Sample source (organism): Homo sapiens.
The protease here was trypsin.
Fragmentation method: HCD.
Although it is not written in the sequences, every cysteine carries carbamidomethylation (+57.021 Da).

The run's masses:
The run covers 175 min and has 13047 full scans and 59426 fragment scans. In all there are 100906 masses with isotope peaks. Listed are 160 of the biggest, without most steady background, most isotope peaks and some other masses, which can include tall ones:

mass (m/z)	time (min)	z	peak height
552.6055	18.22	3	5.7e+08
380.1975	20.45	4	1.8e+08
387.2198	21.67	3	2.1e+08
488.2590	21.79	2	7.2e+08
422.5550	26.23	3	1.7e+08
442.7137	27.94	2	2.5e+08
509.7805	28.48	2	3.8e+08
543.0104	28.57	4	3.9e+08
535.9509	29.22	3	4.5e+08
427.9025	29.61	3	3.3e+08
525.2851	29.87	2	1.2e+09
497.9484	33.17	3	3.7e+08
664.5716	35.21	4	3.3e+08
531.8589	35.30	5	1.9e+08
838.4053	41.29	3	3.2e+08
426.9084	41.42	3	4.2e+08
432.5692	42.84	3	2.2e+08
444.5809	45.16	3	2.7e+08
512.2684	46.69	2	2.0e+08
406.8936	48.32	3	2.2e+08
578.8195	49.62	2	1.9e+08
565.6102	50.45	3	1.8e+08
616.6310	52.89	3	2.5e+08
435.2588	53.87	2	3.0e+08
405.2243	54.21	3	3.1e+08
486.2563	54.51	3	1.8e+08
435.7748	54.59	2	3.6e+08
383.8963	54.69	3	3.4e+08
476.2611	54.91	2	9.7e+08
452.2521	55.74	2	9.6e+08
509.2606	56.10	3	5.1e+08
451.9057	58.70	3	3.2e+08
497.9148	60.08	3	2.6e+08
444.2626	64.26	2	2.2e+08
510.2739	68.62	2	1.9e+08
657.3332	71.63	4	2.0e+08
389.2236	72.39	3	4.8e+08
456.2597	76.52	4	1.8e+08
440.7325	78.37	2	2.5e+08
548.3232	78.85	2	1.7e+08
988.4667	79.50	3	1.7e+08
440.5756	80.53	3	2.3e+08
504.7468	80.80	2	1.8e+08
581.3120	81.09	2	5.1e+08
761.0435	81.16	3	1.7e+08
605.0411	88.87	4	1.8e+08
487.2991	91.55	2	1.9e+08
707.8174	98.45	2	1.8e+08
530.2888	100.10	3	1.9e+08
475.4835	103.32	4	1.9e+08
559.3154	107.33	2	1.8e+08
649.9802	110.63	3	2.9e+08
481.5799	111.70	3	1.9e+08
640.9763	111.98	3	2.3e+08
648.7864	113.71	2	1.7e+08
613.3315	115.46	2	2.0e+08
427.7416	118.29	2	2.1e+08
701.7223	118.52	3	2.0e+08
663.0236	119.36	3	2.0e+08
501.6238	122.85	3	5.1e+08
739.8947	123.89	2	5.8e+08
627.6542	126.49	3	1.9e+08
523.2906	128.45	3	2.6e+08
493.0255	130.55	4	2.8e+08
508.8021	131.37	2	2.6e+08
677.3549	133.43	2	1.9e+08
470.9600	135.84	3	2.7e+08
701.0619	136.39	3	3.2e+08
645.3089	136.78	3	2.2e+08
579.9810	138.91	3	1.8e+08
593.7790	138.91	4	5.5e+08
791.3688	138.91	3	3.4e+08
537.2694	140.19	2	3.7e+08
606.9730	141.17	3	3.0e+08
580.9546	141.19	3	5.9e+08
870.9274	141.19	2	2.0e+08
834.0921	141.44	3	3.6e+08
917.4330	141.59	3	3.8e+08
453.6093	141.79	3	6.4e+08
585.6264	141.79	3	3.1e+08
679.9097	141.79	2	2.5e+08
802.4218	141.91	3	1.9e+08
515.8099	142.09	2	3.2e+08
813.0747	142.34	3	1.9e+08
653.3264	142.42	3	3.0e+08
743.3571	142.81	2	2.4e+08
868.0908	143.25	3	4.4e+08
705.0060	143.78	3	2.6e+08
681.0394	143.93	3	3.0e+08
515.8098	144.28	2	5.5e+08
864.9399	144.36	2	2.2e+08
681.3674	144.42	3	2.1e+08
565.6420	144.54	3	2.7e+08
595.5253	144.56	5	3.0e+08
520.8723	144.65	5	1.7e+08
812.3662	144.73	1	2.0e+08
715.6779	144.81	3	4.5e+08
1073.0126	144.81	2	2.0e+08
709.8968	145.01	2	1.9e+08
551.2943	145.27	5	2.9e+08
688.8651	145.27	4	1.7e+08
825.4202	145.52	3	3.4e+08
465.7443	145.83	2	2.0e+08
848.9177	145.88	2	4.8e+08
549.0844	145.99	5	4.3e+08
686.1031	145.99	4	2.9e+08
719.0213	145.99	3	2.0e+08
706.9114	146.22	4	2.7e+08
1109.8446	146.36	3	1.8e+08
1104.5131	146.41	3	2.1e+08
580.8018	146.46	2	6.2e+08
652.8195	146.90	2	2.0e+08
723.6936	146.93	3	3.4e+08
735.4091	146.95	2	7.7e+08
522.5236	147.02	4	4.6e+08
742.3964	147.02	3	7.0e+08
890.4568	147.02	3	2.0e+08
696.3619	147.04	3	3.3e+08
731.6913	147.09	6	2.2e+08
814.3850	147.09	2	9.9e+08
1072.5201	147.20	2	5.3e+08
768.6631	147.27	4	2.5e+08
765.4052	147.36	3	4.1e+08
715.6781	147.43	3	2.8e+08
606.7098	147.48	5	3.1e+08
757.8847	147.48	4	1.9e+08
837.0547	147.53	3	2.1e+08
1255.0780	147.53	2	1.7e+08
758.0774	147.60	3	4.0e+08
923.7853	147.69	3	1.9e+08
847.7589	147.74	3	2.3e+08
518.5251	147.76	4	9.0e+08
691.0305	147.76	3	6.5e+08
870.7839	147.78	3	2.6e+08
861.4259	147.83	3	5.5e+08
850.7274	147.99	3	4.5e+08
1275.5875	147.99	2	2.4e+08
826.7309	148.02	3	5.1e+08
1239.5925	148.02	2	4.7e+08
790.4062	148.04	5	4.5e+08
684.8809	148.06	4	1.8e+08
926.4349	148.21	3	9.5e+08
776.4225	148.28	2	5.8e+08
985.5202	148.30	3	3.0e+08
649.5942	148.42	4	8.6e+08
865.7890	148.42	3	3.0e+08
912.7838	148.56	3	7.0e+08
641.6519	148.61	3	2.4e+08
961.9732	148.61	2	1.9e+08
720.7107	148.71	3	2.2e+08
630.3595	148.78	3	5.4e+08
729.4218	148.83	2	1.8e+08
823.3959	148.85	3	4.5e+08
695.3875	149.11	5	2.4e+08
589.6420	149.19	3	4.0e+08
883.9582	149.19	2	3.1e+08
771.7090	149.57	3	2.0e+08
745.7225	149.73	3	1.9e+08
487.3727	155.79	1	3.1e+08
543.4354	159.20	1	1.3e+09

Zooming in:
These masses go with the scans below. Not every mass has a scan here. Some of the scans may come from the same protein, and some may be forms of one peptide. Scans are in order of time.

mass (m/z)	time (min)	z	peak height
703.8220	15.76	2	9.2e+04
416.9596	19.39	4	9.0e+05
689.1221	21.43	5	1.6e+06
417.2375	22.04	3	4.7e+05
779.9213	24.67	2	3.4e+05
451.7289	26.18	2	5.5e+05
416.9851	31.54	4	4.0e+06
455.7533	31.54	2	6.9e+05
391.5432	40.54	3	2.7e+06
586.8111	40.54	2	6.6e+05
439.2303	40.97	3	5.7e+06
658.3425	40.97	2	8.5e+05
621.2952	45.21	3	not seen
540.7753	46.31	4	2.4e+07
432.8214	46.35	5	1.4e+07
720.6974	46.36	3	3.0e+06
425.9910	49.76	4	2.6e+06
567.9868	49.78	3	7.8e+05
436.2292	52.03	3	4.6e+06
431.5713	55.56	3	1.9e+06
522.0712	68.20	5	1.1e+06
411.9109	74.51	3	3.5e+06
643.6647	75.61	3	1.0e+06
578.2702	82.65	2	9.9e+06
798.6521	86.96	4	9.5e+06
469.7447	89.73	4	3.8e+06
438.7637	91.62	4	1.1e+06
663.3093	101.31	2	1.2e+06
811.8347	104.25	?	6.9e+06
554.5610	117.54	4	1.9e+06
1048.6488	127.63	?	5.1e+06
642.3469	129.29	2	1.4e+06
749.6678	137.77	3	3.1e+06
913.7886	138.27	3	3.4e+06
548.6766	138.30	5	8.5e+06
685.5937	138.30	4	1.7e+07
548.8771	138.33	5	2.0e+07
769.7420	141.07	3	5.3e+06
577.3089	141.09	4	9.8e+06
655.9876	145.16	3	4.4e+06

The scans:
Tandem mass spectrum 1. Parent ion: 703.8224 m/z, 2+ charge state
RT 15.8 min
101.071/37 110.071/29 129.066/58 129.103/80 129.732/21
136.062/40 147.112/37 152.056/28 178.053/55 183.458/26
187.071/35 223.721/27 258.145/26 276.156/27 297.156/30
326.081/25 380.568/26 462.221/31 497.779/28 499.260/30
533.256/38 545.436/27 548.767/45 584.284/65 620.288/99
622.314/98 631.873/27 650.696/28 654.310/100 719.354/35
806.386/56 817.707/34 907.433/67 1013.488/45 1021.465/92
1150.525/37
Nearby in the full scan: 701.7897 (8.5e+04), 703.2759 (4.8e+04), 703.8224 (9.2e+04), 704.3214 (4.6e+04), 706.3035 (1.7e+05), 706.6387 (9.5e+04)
Proposed peptide: GAAGENTSVSAGEEK
Match confidence: firm, 99%
Not ruled out: none close
Protein: Testis-specific Y-encoded-like protein 5 (TSPYL5, Q86VY4)
Peak annotations:
620.288 y6
1021.465 y10
129.103 y1-H2O
907.433 y9
129.066 b2
806.386 y8
533.256 y5
101.071 a2
1150.525 y11
147.112 y1
719.354 y7
187.071 internal GE
462.221 y4
276.156 y2
258.145 y2-H2O

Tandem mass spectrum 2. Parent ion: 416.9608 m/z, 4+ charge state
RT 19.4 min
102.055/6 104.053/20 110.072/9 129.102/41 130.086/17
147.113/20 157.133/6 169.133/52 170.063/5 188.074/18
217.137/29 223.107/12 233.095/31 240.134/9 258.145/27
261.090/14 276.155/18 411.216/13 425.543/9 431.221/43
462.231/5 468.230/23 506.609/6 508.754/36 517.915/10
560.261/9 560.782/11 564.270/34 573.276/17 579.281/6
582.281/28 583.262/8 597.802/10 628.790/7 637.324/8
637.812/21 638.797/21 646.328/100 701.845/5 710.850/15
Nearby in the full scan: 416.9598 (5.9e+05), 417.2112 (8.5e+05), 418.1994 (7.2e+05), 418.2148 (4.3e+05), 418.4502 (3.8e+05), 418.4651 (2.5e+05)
Proposed peptide: LMEPHRPERQDEK
Match confidence: firm, 99%
Not ruled out: none close
Protein: Protein phosphatase 1F (PPM1F, P49593)
Peak annotations:
646.328 y10++
431.221 b7++
129.102 y1-H2O
233.095 internal ME-CO
217.137 a2
258.145 y2-H2O
637.812 y10-NH3++
104.053 immonium M
147.113 y1
276.155 y2
130.086 y1-NH3
710.850 y11++
261.090 internal ME
517.915 y12+++
597.802 y9++
110.072 immonium H
637.324 y10-H2O++
102.055 immonium E
701.845 y11-H2O++

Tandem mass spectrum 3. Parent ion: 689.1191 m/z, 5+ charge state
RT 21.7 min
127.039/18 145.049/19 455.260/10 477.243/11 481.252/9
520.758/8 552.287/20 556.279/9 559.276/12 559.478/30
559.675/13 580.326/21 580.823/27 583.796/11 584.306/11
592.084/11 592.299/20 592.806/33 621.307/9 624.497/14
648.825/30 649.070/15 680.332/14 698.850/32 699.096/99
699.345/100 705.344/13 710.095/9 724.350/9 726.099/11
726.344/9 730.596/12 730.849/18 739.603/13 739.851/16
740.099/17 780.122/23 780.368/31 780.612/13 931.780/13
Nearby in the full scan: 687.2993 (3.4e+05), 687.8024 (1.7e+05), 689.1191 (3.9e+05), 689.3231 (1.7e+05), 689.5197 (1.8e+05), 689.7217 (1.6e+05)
Proposed peptide: no peptide assigned

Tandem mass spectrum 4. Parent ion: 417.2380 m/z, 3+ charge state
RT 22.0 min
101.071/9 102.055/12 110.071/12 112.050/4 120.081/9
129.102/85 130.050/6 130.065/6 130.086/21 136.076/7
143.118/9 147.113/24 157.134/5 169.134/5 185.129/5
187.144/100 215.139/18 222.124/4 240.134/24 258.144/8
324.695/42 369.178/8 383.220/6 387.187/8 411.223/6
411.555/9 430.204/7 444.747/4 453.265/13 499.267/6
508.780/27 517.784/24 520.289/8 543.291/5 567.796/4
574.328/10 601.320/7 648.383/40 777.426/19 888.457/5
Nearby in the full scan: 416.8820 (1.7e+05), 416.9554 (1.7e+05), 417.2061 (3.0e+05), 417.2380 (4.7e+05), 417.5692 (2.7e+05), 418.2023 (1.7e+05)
Proposed peptide: TLEKEPRTFK isolated at M+1
Match confidence: firm, 99%
Not ruled out: none close
Protein: Peroxiredoxin-like 2A (PRXL2A, Q9BRX8)
Peak annotations:
187.144 a2
129.102 y1-H2O
324.695 y5++
648.383 y5
508.780 y8-H2O++
147.113 y1
517.784 y8++
240.134 internal EK-H2O
130.086 y1-NH3
777.426 y6
215.139 b2
453.265 y7++
102.055 immonium E
574.328 y9++
120.081 immonium F
411.555 prec-NH3+++ iso1
369.178 internal EKE-H2O
387.187 internal EKE
258.144 internal EK
601.320 b5
411.223 prec-NH3+++
383.220 y9+++
444.747 y7-NH3++

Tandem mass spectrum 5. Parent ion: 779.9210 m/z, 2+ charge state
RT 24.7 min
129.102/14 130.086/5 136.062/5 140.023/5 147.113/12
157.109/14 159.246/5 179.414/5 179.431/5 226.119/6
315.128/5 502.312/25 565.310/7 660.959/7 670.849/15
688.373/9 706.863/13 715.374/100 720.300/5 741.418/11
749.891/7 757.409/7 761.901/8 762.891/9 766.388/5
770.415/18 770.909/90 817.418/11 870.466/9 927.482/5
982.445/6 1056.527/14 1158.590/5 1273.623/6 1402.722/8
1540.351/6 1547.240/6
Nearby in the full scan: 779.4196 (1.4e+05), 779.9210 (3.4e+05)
Proposed peptide: RQITIEEGEQRAK isolated at M+1
Match confidence: firm, 99%
Not ruled out: none close
Protein: Ras-related protein Rab-6B (RAB6B, Q9NRW1)
Peak annotations:
770.909 prec-NH3++
502.312 y4
770.415 prec-H2O++
670.849 b11++
129.102 y1-H2O
1056.527 b9
147.113 y1
817.418 y7
741.418 b6
688.373 y6
870.466 b7
927.482 b8
315.128 internal GEQ
130.086 y1-NH3

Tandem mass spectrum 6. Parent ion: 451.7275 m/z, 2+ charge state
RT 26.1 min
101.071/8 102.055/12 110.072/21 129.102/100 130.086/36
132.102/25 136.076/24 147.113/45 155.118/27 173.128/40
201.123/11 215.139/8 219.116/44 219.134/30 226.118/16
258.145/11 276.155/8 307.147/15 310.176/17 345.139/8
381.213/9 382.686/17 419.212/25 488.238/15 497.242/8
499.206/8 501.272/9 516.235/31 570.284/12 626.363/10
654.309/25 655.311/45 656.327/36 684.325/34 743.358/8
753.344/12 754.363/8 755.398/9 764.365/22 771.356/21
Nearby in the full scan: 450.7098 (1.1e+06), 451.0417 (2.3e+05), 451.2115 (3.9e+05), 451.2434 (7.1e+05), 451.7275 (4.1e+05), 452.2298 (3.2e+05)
Proposed peptide: QRCAPASI
Match confidence: firm, 98%
Not ruled out: none close
Protein: Alkyldihydroxyacetonephosphate synthase, peroxisomal (AGPS, O00116)
Peak annotations:
656.327 a6
684.325 b6
516.235 b4
219.134 y2
132.102 y1
771.356 b7
488.238 a4
307.147 b5++
753.344 b7-H2O
201.123 y2-H2O
101.071 a1
499.206 b4-NH3
743.358 a7

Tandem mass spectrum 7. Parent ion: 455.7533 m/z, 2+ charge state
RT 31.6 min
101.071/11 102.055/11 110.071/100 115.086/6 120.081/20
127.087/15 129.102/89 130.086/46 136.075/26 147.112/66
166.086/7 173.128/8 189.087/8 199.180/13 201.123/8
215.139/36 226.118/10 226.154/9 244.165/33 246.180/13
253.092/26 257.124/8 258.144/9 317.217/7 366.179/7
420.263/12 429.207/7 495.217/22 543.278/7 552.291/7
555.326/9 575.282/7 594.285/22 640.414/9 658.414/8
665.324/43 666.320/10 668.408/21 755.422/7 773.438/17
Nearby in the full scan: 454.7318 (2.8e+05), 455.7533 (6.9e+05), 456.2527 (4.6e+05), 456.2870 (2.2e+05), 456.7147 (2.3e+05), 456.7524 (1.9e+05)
Proposed peptide: HDLEVAVK
Match confidence: firm, 99%
Not ruled out: none close
Protein: Serine/threonine-protein kinase ULK1 (ULK1, O75385)
Peak annotations:
110.071 immonium H
129.102 y1-H2O
147.112 y1
130.086 y1-NH3
665.324 b6
253.092 b2
495.217 b4
594.285 b5
773.438 y7
246.180 y2
102.055 immonium E
658.414 y6
366.179 b3
317.217 y3
755.422 y7-H2O

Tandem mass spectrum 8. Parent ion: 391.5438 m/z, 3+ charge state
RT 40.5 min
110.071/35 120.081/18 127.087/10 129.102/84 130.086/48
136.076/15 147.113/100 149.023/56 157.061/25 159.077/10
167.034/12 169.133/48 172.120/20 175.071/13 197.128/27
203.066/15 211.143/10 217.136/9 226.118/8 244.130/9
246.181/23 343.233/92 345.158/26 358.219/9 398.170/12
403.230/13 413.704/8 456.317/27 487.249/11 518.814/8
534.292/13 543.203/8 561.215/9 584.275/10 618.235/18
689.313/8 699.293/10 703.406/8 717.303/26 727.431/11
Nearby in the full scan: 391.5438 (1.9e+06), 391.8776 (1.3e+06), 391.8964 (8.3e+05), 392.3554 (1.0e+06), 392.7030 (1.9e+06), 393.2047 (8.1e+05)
Proposed peptide: SDDKDGVLPVK
Match confidence: firm, 99%
Not ruled out: none close
Protein: Rab3 GTPase-activating protein non-catalytic subunit (RAB3GAP2, Q9H2M9)
Peak annotations:
147.113 y1
343.233 y3
129.102 y1-H2O
130.086 y1-NH3
169.133 internal PV-CO
456.317 y4
197.128 internal PV
717.303 b7
246.181 y2
172.120 y3++
618.235 b6
203.066 b2
175.071 a2
534.292 y10-H2O++
727.431 y7
699.293 b7-H2O
211.143 internal LP
561.215 b5
244.130 internal DK
543.203 b5-H2O
689.313 a7

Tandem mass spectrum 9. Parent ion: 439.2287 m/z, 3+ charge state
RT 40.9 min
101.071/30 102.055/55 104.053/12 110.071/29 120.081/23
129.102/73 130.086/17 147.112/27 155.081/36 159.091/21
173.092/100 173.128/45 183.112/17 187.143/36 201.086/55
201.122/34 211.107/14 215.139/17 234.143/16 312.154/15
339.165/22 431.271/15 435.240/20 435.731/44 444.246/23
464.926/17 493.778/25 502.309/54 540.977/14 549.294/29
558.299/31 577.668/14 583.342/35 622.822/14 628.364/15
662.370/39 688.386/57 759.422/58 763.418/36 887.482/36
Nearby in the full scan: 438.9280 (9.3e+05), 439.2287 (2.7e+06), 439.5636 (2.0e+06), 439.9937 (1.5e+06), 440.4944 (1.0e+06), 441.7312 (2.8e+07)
Proposed peptide: AEEVQAWAQRK
Match confidence: firm, 99%
Not ruled out: none close
Protein: Small ribosomal subunit protein mS26 (MRPS26, Q9BYN8)
Peak annotations:
173.092 a2
129.102 y1-H2O
759.422 y6
688.386 y5
102.055 immonium E
201.086 b2
502.309 y4
435.731 y7-NH3++
887.482 y7
558.299 y9++
101.071 immonium Q
549.294 y9-H2O++
147.112 y1
493.778 y8++
444.246 y7++
159.091 immonium W
130.086 y1-NH3
431.271 y3
622.822 y10++

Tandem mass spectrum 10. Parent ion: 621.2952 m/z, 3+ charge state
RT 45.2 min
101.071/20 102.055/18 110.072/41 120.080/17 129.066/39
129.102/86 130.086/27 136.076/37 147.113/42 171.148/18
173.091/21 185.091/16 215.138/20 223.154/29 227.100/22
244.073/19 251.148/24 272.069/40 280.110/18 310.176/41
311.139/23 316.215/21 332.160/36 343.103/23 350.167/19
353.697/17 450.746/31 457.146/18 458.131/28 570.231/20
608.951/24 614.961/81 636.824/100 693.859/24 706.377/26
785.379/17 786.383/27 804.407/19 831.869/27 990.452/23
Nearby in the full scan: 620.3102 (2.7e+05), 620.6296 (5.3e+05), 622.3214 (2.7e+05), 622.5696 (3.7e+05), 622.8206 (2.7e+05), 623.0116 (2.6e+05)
Proposed peptide: no reliable match

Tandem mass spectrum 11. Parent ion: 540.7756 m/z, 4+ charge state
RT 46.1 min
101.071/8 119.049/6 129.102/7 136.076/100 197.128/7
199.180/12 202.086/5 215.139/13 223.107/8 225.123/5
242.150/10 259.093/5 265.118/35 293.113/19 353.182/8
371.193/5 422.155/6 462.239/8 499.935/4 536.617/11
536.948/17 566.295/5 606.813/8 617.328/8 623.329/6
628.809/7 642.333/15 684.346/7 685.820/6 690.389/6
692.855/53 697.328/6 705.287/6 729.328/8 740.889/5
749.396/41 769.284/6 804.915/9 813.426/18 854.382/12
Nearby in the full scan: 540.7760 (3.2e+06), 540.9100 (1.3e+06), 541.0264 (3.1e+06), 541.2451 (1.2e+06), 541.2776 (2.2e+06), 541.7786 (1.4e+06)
Proposed peptide: YEELQITAGRHGDSVRNSK
Match confidence: good, 90%
Not ruled out: none close
Protein: Keratin, type II cytoskeletal 1 (KRT1, P04264) (or a close relative), a common contaminant
Peak annotations:
136.076 immonium Y
692.855 y13++
749.396 y14++
265.118 a2
293.113 b2
813.426 y15++
642.333 y12++
215.139 internal IT
242.150 internal LQ
804.915 y15-NH3++
606.813 y11++
353.182 internal ELQ-H2O
101.071 immonium Q
462.239 y13+++
197.128 internal IT-H2O
684.346 y13-NH3++
129.102 y1-H2O
690.389 y6
623.329 y17+++
422.155 b3
259.093 internal EE
740.889 y14-NH3++
371.193 internal ELQ
499.935 y14+++

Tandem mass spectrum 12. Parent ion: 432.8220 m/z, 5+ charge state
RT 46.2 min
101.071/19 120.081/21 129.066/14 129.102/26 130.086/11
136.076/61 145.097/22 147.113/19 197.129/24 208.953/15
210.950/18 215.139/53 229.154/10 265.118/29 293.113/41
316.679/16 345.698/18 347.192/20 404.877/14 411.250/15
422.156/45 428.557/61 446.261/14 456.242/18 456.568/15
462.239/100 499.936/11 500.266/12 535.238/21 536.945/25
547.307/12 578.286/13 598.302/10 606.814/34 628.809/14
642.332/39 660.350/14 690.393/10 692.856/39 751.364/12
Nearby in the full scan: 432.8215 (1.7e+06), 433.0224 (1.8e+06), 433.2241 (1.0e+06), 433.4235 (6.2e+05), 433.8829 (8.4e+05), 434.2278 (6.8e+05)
The same neutral mass as scan 11, at another charge and at about the same time. Shared peaks include scan 11's b2, b3, y6, y11++, y12++, y13++, y13+++ and y14+++.
Proposed peptide: YEELQITAGRHGDSVRNSK
Match confidence: firm, 99%
Not ruled out: none close
Protein: Keratin, type II cytoskeletal 1 (KRT1, P04264) (or a close relative), a common contaminant
Peak annotations:
462.239 y13+++
428.557 y12+++
136.076 immonium Y
215.139 internal IT
422.156 b3
293.113 b2
692.856 y13++
642.332 y12++
606.814 y11++
265.118 a2
129.102 y1-H2O
197.129 internal IT-H2O
535.238 b4
147.113 y1
101.071 immonium Q
345.698 y6++
404.877 y11+++
129.066 internal AG
500.266 y14+++ iso1
499.936 y14+++
130.086 y1-NH3
598.302 y11-NH3++
690.393 y6

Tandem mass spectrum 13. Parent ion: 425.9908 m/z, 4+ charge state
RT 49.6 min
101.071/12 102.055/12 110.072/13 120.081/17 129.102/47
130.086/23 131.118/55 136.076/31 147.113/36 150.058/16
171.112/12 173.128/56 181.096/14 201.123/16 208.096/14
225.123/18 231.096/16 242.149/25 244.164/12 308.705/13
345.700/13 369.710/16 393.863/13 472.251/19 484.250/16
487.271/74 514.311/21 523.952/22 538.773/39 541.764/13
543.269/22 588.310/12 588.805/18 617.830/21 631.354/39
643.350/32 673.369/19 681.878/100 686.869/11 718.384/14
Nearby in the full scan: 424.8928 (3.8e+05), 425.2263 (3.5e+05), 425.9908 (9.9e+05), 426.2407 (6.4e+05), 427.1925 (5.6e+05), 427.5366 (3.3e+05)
Proposed peptide: LQPTVRTYVENRPK
Match confidence: firm, 99%
Not ruled out: none close
Protein: Mitogen-activated protein kinase 8 (MAPK8, P45983)
Peak annotations:
681.878 y11++
487.271 y12+++
173.128 internal TV-CO
129.102 y1-H2O
631.354 y10++
147.113 y1
643.350 y5
136.076 immonium Y
242.149 b2
130.086 y1-NH3
514.311 y4
673.369 y11-NH3++
225.123 b2-NH3
201.123 internal TV
718.384 internal PTVRTY
102.055 immonium E
244.164 y2
101.071 immonium Q

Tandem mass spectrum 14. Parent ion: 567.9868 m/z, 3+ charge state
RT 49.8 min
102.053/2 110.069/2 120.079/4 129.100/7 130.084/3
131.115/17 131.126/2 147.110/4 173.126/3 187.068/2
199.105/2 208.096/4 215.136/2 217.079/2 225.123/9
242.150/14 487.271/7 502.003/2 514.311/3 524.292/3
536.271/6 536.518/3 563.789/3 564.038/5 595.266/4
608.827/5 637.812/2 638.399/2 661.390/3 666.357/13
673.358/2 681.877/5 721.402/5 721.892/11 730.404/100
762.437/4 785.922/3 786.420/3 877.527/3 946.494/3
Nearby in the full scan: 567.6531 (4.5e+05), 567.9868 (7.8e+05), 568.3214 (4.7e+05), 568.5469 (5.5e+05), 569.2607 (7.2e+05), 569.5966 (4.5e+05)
Proposed peptide: LQPTVRTYVENRPK isolated at M+1
Match confidence: good, 85%
Not ruled out: none close
Protein: Mitogen-activated protein kinase 8 (MAPK8, P45983)
Peak annotations:
730.404 y12++
242.150 b2
721.892 y12-NH3++
225.123 b2-NH3
487.271 y12+++
681.877 y11++
721.402 y12-H2O++
147.110 y1
514.311 y4
786.420 y13-NH3++ iso1
130.084 y1-NH3
785.922 y13-NH3++
673.358 y11-NH3++

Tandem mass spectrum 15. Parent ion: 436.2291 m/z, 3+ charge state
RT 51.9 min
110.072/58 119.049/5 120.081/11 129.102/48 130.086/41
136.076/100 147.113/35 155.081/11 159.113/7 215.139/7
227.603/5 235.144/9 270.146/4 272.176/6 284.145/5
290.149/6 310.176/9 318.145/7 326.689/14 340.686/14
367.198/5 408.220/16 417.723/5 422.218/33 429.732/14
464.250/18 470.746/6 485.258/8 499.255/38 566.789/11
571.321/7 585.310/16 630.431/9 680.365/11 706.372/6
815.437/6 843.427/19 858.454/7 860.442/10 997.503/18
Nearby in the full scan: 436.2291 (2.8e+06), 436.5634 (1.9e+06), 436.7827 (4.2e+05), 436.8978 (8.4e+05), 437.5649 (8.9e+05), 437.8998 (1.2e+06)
Proposed peptide: HCRLLYPGYK
Match confidence: firm, 99%
Not ruled out: none close
Protein: Rab3 GTPase-activating protein non-catalytic subunit (RAB3GAP2, Q9H2M9)
Peak annotations:
136.076 immonium Y
110.072 immonium H
129.102 y1-H2O
130.086 y1-NH3
499.255 b8++
147.113 y1
422.218 b6++
843.427 b6
997.503 b8
464.250 y4
585.310 y9++
340.686 b5++
155.081 internal PG
680.365 b5
310.176 y2
318.145 internal YPG
815.437 a6
470.746 b7++
227.603 b3++
367.198 y3
284.145 b4++

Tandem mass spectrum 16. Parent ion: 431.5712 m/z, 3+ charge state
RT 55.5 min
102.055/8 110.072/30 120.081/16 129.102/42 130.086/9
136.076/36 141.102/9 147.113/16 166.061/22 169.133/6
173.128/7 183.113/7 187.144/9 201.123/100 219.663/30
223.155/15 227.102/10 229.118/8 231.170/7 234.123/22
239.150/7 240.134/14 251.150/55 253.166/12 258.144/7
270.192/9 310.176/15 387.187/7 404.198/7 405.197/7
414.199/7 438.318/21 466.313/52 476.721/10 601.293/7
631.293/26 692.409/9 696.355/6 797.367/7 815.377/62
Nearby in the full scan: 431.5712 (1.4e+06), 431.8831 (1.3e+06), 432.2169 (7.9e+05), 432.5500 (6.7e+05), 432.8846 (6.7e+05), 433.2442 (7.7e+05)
Proposed peptide: IRPVPEYQKY
Match confidence: fair, 75%
Not ruled out: none close
Protein: Alkyldihydroxyacetonephosphate synthase, peroxisomal (AGPS, O00116), if the peptide is right
Peak annotations:
466.313 b4
136.076 immonium Y
438.318 a4
310.176 y2
253.166 b2-NH3
270.192 b2
692.409 b6
102.055 immonium E
405.197 y6-H2O++
601.293 y4
414.199 y6++

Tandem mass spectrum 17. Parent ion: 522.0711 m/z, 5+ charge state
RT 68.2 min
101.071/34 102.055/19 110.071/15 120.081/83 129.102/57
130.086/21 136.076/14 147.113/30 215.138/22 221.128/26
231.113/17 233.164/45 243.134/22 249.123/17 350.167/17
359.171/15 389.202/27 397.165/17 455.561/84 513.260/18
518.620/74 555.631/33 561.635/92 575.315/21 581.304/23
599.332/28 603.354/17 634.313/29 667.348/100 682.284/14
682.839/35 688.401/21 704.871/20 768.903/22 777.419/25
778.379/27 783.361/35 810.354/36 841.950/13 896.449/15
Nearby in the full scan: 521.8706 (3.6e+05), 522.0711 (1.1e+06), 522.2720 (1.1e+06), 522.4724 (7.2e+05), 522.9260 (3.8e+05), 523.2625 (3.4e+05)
Proposed peptide: VCHLGDQLEGVNTPRQRAVEAQK isolated at M+1
Match confidence: tentative, 60%
Not ruled out: none close
Protein: Exocyst complex component 5 (EXOC5, O00471), if the peptide is right
Peak annotations:
561.635 y15+++
518.620 y14+++
129.102 y1-H2O
810.354 b7
101.071 immonium Q
147.113 y1
599.332 y16+++
130.086 y1-NH3
102.055 immonium E
397.165 b3
110.071 immonium H
841.950 y15++

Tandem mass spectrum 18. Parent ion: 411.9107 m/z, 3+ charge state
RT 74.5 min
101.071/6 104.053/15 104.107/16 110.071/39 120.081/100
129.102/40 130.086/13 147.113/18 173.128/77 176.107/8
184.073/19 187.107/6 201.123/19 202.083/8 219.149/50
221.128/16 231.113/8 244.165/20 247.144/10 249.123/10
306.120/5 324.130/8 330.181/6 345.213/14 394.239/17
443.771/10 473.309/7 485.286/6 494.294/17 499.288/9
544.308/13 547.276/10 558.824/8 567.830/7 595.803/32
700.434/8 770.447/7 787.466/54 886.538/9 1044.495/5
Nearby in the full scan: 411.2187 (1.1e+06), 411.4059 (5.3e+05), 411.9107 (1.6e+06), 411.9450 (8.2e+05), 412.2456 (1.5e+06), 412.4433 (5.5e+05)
Proposed peptide: VFTVSNIKTPK
Match confidence: firm, 99%
Not ruled out: none close
Protein: Synaptic vesicle glycoprotein 2B (SV2B, Q7L1I2)
Peak annotations:
120.081 immonium F
173.128 internal TV-CO
787.466 y7
219.149 a2
129.102 y1-H2O
244.165 y2
201.123 internal TV
184.073 internal SN-H2O
147.113 y1
494.294 y9++
394.239 y7++
221.128 internal FT-CO
345.213 y3
544.308 b10++
130.086 y1-NH3
443.771 y8++
247.144 b2
249.123 internal FT
886.538 y8
558.824 y10-H2O++
700.434 y6
202.083 internal SN
231.113 internal FT-H2O
770.447 y7-NH3
473.309 y4
567.830 y10++
485.286 y9-H2O++
187.107 internal VS
330.181 b3-H2O

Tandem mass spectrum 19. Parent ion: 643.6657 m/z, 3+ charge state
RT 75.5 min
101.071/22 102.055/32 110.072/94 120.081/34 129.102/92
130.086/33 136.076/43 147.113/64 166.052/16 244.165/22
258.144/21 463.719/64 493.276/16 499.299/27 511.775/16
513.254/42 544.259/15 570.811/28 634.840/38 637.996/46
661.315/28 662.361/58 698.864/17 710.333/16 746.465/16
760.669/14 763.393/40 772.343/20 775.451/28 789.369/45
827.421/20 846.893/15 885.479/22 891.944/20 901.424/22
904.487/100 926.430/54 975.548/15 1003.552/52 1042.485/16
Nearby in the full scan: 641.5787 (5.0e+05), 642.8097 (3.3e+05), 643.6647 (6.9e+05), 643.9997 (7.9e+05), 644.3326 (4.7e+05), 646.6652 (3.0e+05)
Proposed peptide: RGLTAYLEVHQQEQEK
Match confidence: firm, 99%
Not ruled out: none close
Protein: Rho family-interacting cell polarization regulator 1 (RIPOR1, Q6ZS17)
Peak annotations:
904.487 b8
110.072 immonium H
129.102 y1-H2O
147.113 y1
463.719 y7++
662.361 b6
926.430 y7
1003.552 b9
637.996 prec-NH3+++
789.369 y6
136.076 immonium Y
513.254 y8++
763.393 b13++
634.840 b11++
130.086 y1-NH3
102.055 immonium E
570.811 b10++
775.451 b7
661.315 y5
499.299 b5
101.071 immonium Q
258.144 y2-H2O
891.944 b15++
772.343 y6-NH3
827.421 b14++
698.864 b12++
493.276 b9-H2O++

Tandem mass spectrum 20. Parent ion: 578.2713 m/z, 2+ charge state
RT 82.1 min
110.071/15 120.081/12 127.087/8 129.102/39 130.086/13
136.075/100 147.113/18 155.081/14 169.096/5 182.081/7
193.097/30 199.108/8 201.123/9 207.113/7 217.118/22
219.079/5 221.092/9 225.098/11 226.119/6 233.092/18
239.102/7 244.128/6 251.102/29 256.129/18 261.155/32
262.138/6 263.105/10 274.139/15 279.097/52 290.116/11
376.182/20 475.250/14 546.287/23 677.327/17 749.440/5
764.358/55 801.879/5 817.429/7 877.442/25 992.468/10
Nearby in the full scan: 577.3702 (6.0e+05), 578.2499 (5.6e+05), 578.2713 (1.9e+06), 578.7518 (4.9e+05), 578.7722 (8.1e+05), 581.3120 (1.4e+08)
Proposed peptide: YDISMAVDNK
Match confidence: firm, 99%
Not ruled out: none close
Protein: Adenylate kinase isoenzyme 5 (AK5, Q9Y6K8)
Peak annotations:
136.075 immonium Y
764.358 y7
279.097 b2
129.102 y1-H2O
261.155 y2
251.102 a2
877.442 y8
546.287 y5
376.182 y3
147.113 y1
677.327 y6
475.250 y4
130.086 y1-NH3
290.116 internal SMA
992.468 y9
201.123 internal IS
244.128 y2-NH3
219.079 internal SM

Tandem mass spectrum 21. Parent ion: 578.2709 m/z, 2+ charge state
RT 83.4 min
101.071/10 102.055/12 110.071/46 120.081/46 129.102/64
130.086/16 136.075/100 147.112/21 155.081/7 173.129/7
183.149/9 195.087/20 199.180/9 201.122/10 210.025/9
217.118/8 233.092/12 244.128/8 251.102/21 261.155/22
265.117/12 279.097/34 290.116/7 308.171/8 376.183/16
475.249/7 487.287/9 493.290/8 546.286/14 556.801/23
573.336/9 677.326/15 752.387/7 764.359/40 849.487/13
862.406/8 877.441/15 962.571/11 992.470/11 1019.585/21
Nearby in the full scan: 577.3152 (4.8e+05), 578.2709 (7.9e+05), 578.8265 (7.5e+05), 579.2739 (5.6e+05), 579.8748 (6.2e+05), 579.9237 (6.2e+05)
Same precursor as scan 20. Recurring here: scan 20's y2, y3, y4, y5, y6, y7, y8 and y9.
Proposed peptide: YDISMAVDNK
Match confidence: firm, 99%
Not ruled out: none close
Protein: Adenylate kinase isoenzyme 5 (AK5, Q9Y6K8)
Peak annotations:
136.075 immonium Y
129.102 y1-H2O
764.359 y7
279.097 b2
261.155 y2
251.102 a2
147.112 y1
376.183 y3
130.086 y1-NH3
877.441 y8
677.326 y6
546.286 y5
992.470 y9
201.122 internal IS
244.128 y2-NH3
173.129 internal IS-CO
475.249 y4
290.116 internal SMA

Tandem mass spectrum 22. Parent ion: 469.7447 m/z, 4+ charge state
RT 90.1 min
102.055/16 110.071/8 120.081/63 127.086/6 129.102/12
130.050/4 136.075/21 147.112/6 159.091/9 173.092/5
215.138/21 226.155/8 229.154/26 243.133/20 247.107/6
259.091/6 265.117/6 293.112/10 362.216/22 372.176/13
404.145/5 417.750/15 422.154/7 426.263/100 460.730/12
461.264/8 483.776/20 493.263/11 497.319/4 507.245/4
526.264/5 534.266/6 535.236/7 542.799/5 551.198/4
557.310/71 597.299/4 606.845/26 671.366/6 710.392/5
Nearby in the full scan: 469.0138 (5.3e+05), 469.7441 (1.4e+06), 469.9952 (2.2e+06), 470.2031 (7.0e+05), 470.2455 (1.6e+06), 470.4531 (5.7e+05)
Proposed peptide: IEEYEVFDPTRPRPK
Match confidence: firm, 99%
Not ruled out: none close
Protein: Adenylate kinase isoenzyme 5 (AK5, Q9Y6K8)
Peak annotations:
426.263 y7++
557.310 y9++
120.081 immonium F
606.845 y10++
215.138 a2
136.075 immonium Y
483.776 y8++
243.133 b2
102.055 immonium E
417.750 y7-NH3++
372.176 b3
129.102 y1-H2O
293.112 internal EY
226.155 y2-H2O
422.154 internal EEY
535.236 b4
265.117 internal EY-CO
671.366 y11++
259.091 internal EE
147.112 y1
404.145 internal EEY-H2O
497.319 y4
507.245 a4
551.198 internal EEYE

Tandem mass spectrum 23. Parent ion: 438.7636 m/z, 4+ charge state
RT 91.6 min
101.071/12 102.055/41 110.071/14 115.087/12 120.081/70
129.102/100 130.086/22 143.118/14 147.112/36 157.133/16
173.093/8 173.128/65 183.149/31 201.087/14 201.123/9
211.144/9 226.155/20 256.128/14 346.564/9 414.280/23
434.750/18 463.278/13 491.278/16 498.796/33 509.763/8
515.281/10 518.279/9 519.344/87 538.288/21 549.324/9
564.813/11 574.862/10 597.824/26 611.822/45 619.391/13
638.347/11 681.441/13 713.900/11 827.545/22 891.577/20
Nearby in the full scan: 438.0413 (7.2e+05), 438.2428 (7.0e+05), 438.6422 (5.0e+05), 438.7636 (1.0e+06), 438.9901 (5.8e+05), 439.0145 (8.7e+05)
Proposed peptide: VSSLQAEPLPRLSVKK
Match confidence: good, 90%
Not ruled out: none close
Protein: Rab3 GTPase-activating protein non-catalytic subunit (RAB3GAP2, Q9H2M9)
Peak annotations:
129.102 y1-H2O
519.344 y9++
102.055 immonium E
147.112 y1
414.280 y7++
827.545 y7
130.086 y1-NH3
256.128 b3-H2O
681.441 internal PRLSVK
101.071 immonium Q
574.862 y10-H2O++
515.281 b5
346.564 y9+++

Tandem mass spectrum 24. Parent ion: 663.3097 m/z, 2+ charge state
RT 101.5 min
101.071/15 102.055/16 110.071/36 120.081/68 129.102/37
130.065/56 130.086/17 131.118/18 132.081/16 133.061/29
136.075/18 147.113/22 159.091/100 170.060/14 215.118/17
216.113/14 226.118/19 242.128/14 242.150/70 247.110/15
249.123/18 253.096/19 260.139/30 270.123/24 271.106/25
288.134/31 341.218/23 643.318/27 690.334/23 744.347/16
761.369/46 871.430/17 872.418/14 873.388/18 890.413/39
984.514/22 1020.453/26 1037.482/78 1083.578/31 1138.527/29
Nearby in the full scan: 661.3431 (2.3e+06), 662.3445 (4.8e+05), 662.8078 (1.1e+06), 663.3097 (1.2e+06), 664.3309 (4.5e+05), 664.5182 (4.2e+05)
Proposed peptide: WTFEACRQIN isolated at M+1
Match confidence: firm, 99%
Not ruled out: none close
Protein: Neuronal pentraxin-1 (NPTX1, Q15818)
Peak annotations:
159.091 immonium W
1037.482 y8
242.150 internal QI
120.081 immonium F
761.369 y6
890.413 y7
288.134 b2
260.139 a2
1138.527 y9
133.061 y1
1020.453 y8-NH3
270.123 b2-H2O
690.334 y5
249.123 internal TF
873.388 y7-NH3
744.347 y6-NH3
102.055 immonium E
101.071 immonium Q

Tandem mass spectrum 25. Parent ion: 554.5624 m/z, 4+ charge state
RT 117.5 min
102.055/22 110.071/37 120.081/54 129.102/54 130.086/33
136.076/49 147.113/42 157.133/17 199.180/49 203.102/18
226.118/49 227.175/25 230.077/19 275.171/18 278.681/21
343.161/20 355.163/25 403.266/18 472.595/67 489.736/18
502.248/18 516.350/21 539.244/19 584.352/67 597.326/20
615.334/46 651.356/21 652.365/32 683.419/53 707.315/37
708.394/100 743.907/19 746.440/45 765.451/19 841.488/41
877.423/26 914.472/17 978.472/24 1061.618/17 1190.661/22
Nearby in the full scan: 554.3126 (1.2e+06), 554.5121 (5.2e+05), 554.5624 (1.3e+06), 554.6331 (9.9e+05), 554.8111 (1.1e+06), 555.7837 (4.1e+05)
Proposed peptide: IITTGELAPQETTITEIKQK isolated at M+1
Match confidence: firm, 99%
Not ruled out: none close
Protein: Adenylate kinase isoenzyme 5 (AK5, Q9Y6K8)
Peak annotations:
708.394 y12++
472.595 y12+++
129.102 y1-H2O
226.118 internal PQ
199.180 a2
615.334 b6
746.440 y6
147.113 y1
130.086 y1-NH3
227.175 b2
355.163 internal PQE
1190.661 y10
102.055 immonium E
516.350 y4
651.356 y11-NH3++
597.326 b6-H2O
743.907 y13++
403.266 y3
203.102 internal TT
275.171 y2
1061.618 y9

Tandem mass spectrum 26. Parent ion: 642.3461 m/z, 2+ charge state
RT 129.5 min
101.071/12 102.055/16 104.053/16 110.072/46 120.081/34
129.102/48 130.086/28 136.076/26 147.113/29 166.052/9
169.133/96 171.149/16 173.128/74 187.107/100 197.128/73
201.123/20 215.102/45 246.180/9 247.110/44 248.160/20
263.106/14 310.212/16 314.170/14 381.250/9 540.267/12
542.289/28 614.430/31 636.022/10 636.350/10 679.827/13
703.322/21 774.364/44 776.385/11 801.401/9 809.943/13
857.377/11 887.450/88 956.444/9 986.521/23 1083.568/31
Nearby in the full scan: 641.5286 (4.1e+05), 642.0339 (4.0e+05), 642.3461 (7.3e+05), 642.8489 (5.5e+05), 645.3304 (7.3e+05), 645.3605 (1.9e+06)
Proposed peptide: SIPVIAYYETK
Match confidence: firm, 99%
Not ruled out: none close
Protein: Adenylate kinase isoenzyme 5 (AK5, Q9Y6K8)
Peak annotations:
887.450 y7
173.128 a2
129.102 y1-H2O
774.364 y6
1083.568 y9
147.113 y1
542.289 y9++
130.086 y1-NH3
136.076 immonium Y
986.521 y8
703.322 y5
248.160 y2
201.123 b2
310.212 internal IPV
102.055 immonium E
540.267 y4
381.250 internal PVIA

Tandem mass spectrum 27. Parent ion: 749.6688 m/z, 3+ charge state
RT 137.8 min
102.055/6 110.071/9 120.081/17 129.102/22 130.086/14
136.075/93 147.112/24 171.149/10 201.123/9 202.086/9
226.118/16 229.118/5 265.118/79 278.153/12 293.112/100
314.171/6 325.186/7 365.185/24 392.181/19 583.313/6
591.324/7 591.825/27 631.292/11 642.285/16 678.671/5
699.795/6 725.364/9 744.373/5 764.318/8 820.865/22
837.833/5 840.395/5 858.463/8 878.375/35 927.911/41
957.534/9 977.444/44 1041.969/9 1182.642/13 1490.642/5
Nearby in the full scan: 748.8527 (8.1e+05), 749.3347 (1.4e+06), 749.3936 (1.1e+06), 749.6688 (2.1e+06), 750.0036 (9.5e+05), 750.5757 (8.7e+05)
Proposed peptide: YEVVDIEDGRDDDFNVSMK isolated at M+1
Match confidence: firm, 99%
Not ruled out: none close
Protein: Rho guanine nucleotide exchange factor 9 (ARHGEF9, O43307)
Peak annotations:
293.112 b2
136.075 immonium Y
265.118 a2
977.444 y17++
927.911 y16++
878.375 y15++
365.185 y3
147.112 y1
129.102 y1-H2O
820.865 y14++
392.181 b3
120.081 immonium F
642.285 y11++
130.086 y1-NH3
278.153 y2
1041.969 y18++
201.123 internal EV-CO
725.364 y6
764.318 y13++
102.055 immonium E
699.795 y12++
314.171 internal VVD
229.118 internal EV
840.395 y7

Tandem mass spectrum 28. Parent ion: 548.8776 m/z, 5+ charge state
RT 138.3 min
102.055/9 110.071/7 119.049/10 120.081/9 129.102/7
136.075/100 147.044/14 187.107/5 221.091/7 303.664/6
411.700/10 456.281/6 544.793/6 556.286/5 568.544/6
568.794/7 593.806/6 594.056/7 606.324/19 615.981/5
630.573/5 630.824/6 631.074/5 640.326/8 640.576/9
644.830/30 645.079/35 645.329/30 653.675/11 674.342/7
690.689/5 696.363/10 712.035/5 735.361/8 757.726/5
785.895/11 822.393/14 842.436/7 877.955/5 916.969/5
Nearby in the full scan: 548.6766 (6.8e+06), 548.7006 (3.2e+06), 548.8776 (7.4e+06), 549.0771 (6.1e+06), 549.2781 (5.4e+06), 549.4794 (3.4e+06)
Proposed peptide: YGFTHLSTGELLREELASESERSK isolated at M+1
Match confidence: good, 90%
Not ruled out: none close
Protein: Adenylate kinase isoenzyme 5 (AK5, Q9Y6K8)
Peak annotations:
136.075 immonium Y
645.329 y17+++
606.324 y5
822.393 y7
411.700 y7++
120.081 immonium F
102.055 immonium E
735.361 y6
674.342 y18+++
129.102 y1-H2O
110.071 immonium H
221.091 b2
303.664 y5++
757.726 y20+++
712.035 y19+++
916.969 y16++

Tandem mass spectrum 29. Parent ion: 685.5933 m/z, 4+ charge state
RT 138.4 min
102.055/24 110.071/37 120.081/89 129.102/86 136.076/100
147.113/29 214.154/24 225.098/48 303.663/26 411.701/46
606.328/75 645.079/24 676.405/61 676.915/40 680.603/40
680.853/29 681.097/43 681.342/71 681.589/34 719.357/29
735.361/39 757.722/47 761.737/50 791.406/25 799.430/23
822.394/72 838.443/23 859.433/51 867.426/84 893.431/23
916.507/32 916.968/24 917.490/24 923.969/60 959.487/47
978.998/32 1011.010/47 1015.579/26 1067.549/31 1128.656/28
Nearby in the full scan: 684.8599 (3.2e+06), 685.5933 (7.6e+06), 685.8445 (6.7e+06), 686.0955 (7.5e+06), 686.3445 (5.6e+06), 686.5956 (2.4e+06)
Proposed peptide: YGFTHLSTGELLREELASESERSK
Match confidence: firm, 99%
Not ruled out: none close
Protein: Adenylate kinase isoenzyme 5 (AK5, Q9Y6K8)
Peak annotations:
136.076 immonium Y
120.081 immonium F
129.102 y1-H2O
867.426 b15++
822.394 y7
681.342 prec-NH3++++
923.969 b16++
859.433 y23+++
1011.010 y18++
959.487 b17++
757.722 y20+++
411.701 y7++
681.097 prec-H2O++++
735.361 y6
110.071 immonium H
681.589 prec-NH3++++ iso1
1067.549 y19++
147.113 y1
719.357 b6
303.663 y5++
791.406 y21+++
916.968 y16++
102.055 immonium E
893.431 y8

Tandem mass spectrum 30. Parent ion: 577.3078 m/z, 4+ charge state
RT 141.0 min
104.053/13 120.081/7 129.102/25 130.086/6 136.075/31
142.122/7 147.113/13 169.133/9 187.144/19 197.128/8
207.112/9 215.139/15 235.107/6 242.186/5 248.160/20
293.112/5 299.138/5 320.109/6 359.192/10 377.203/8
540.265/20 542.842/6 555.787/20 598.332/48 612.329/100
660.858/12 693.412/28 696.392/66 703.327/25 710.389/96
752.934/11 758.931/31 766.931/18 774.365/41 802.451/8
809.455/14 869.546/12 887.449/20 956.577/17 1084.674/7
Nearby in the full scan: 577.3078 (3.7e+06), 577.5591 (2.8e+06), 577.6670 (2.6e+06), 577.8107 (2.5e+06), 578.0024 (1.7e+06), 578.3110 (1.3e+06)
Against scan 26, the neutral mass is about 1022.52 Da heavier. Shared peaks include scan 26's y1, y2, y4, y5, y6 and y7.
Proposed peptide: RLEAYYRASIPVIAYYETK
Match confidence: firm, 99%
Not ruled out: none close
Protein: Adenylate kinase isoenzyme 5 (AK5, Q9Y6K8)
Peak annotations:
612.329 b10++
710.389 b12++
774.365 y6
136.075 immonium Y
703.327 y5
129.102 y1-H2O
540.265 y4
248.160 y2
887.449 y7
555.787 b9++
766.931 b13++
147.113 y1
660.858 b11++
359.192 y3-H2O
207.112 internal AY-CO
169.133 internal PV-CO
802.451 b14++
197.128 internal PV
377.203 y3
235.107 internal AY
130.086 y1-NH3
293.112 internal YE

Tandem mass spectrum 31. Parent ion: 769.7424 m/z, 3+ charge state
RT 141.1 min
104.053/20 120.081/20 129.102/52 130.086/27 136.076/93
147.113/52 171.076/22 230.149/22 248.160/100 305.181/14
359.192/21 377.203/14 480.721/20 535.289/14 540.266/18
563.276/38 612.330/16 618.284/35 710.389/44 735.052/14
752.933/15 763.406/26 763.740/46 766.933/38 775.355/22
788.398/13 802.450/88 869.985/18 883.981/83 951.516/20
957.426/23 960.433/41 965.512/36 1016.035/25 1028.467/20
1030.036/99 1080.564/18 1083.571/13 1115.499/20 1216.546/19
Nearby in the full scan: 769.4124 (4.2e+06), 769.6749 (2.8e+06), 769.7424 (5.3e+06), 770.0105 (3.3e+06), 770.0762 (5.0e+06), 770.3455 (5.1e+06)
Proposed peptide: RLEAYYRASIPVIAYYETK isolated at M+1
Match confidence: good, 90%
Not ruled out: none close
Protein: Adenylate kinase isoenzyme 5 (AK5, Q9Y6K8)
Peak annotations:
248.160 y2
1030.036 b17++
136.076 immonium Y
802.450 b14++
883.981 b15++
147.113 y1
129.102 y1-H2O
763.740 prec-NH3+++
710.389 b12++
766.933 b13++
965.512 b16++
130.086 y1-NH3
763.406 prec-H2O+++
230.149 y2-H2O
359.192 y3-H2O
1080.564 b18++
540.266 y4
612.330 b10++
377.203 y3
1083.571 y9

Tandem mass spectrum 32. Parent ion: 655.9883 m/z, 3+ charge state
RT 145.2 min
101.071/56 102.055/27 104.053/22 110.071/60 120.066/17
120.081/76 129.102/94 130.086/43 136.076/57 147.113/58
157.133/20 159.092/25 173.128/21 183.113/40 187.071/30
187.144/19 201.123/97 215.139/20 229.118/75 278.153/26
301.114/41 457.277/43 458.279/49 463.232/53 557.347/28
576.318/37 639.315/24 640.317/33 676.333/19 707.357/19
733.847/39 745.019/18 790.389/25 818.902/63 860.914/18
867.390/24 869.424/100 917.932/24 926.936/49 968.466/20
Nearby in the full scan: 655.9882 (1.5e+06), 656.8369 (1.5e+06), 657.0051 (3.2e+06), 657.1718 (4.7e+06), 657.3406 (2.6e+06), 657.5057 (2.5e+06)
Proposed peptide: LDTGIDRTLNCMIGQMK
Match confidence: firm, 99%
Not ruled out: none close
Protein: Exocyst complex component 5 (EXOC5, O00471)
Peak annotations:
869.424 y15++
201.123 a2
129.102 y1-H2O
229.118 b2
818.902 y14++
147.113 y1
101.071 immonium Q
463.232 y4
926.936 y16++
130.086 y1-NH3
733.847 y12++
576.318 y5
278.153 y2
790.389 y13++
867.390 y7
917.932 y16-H2O++
104.053 immonium M
215.139 internal TL
676.333 y11++
187.144 internal TL-CO
707.357 y6
860.914 y15-NH3++

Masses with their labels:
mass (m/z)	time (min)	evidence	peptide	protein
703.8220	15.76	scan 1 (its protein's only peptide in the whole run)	GAAGENTSVSAGEEK	TSPYL5 (rests on one peptide)
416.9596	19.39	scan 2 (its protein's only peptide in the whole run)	LMEPHRPERQDEK	PPM1F (rests on one peptide)
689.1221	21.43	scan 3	unlabelled	-
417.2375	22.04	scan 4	TLEKEPRTFK isolated at M+1	PRXL2A
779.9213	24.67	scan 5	RQITIEEGEQRAK isolated at M+1	RAB6B
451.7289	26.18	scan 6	QRCAPASI	AGPS
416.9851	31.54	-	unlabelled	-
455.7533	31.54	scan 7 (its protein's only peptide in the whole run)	HDLEVAVK	ULK1 (rests on one peptide)
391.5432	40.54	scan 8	SDDKDGVLPVK	RAB3GAP2
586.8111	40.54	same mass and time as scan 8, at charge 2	SDDKDGVLPVK	RAB3GAP2
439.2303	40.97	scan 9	AEEVQAWAQRK	MRPS26
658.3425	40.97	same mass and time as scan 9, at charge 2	AEEVQAWAQRK	MRPS26
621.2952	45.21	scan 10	unlabelled	-
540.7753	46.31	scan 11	YEELQITAGRHGDSVRNSK	KRT1 (or a close relative), a contaminant
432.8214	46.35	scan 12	YEELQITAGRHGDSVRNSK	KRT1 (or a close relative), a contaminant
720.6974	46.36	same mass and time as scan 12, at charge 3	YEELQITAGRHGDSVRNSK	KRT1 (or a close relative), a contaminant
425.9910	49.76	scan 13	LQPTVRTYVENRPK	MAPK8
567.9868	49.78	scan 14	LQPTVRTYVENRPK isolated at M+1	MAPK8
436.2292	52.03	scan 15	HCRLLYPGYK	RAB3GAP2
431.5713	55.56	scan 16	IRPVPEYQKY (uncertain)	AGPS, if the peptide is right
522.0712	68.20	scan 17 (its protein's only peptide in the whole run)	VCHLGDQLEGVNTPRQRAVEAQK isolated at M+1 (uncertain)	EXOC5, if the peptide is right (rests on one peptide)
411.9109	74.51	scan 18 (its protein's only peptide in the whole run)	VFTVSNIKTPK	SV2B (rests on one peptide)
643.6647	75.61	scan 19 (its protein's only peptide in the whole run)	RGLTAYLEVHQQEQEK	RIPOR1 (rests on one peptide)
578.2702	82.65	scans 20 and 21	YDISMAVDNK	AK5
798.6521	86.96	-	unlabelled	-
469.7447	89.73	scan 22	IEEYEVFDPTRPRPK	AK5
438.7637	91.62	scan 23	VSSLQAEPLPRLSVKK	RAB3GAP2
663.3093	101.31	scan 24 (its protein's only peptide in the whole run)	WTFEACRQIN isolated at M+1	NPTX1 (rests on one peptide)
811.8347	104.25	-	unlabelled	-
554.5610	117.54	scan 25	IITTGELAPQETTITEIKQK isolated at M+1	AK5
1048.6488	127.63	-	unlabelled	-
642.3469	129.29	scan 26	SIPVIAYYETK	AK5
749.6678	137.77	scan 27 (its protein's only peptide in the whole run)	YEVVDIEDGRDDDFNVSMK isolated at M+1	ARHGEF9 (rests on one peptide)
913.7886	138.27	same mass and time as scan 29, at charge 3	YGFTHLSTGELLREELASESERSK	AK5
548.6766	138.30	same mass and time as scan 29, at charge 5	YGFTHLSTGELLREELASESERSK	AK5
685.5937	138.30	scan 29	YGFTHLSTGELLREELASESERSK	AK5
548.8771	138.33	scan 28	YGFTHLSTGELLREELASESERSK isolated at M+1	AK5
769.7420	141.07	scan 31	RLEAYYRASIPVIAYYETK isolated at M+1	AK5
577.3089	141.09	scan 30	RLEAYYRASIPVIAYYETK	AK5
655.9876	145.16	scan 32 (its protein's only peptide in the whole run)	LDTGIDRTLNCMIGQMK	EXOC5 (rests on one peptide)

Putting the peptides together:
- Scans 8, 15 and 23: 3 peptides of Rab3 GTPase-activating protein non-catalytic subunit (RAB3GAP2, Q9H2M9). These scans cover residues 494-503, 701-711 and 914-929 of its 1393 residues.
- Scans 20, 21, 22, 25, 26, 28, 29, 30 and 31: 6 peptides of Adenylate kinase isoenzyme 5 (AK5, Q9Y6K8). These scans cover residues 119-133, 186-205, 309-318, 400-423 and 517-535 of its 562 residues.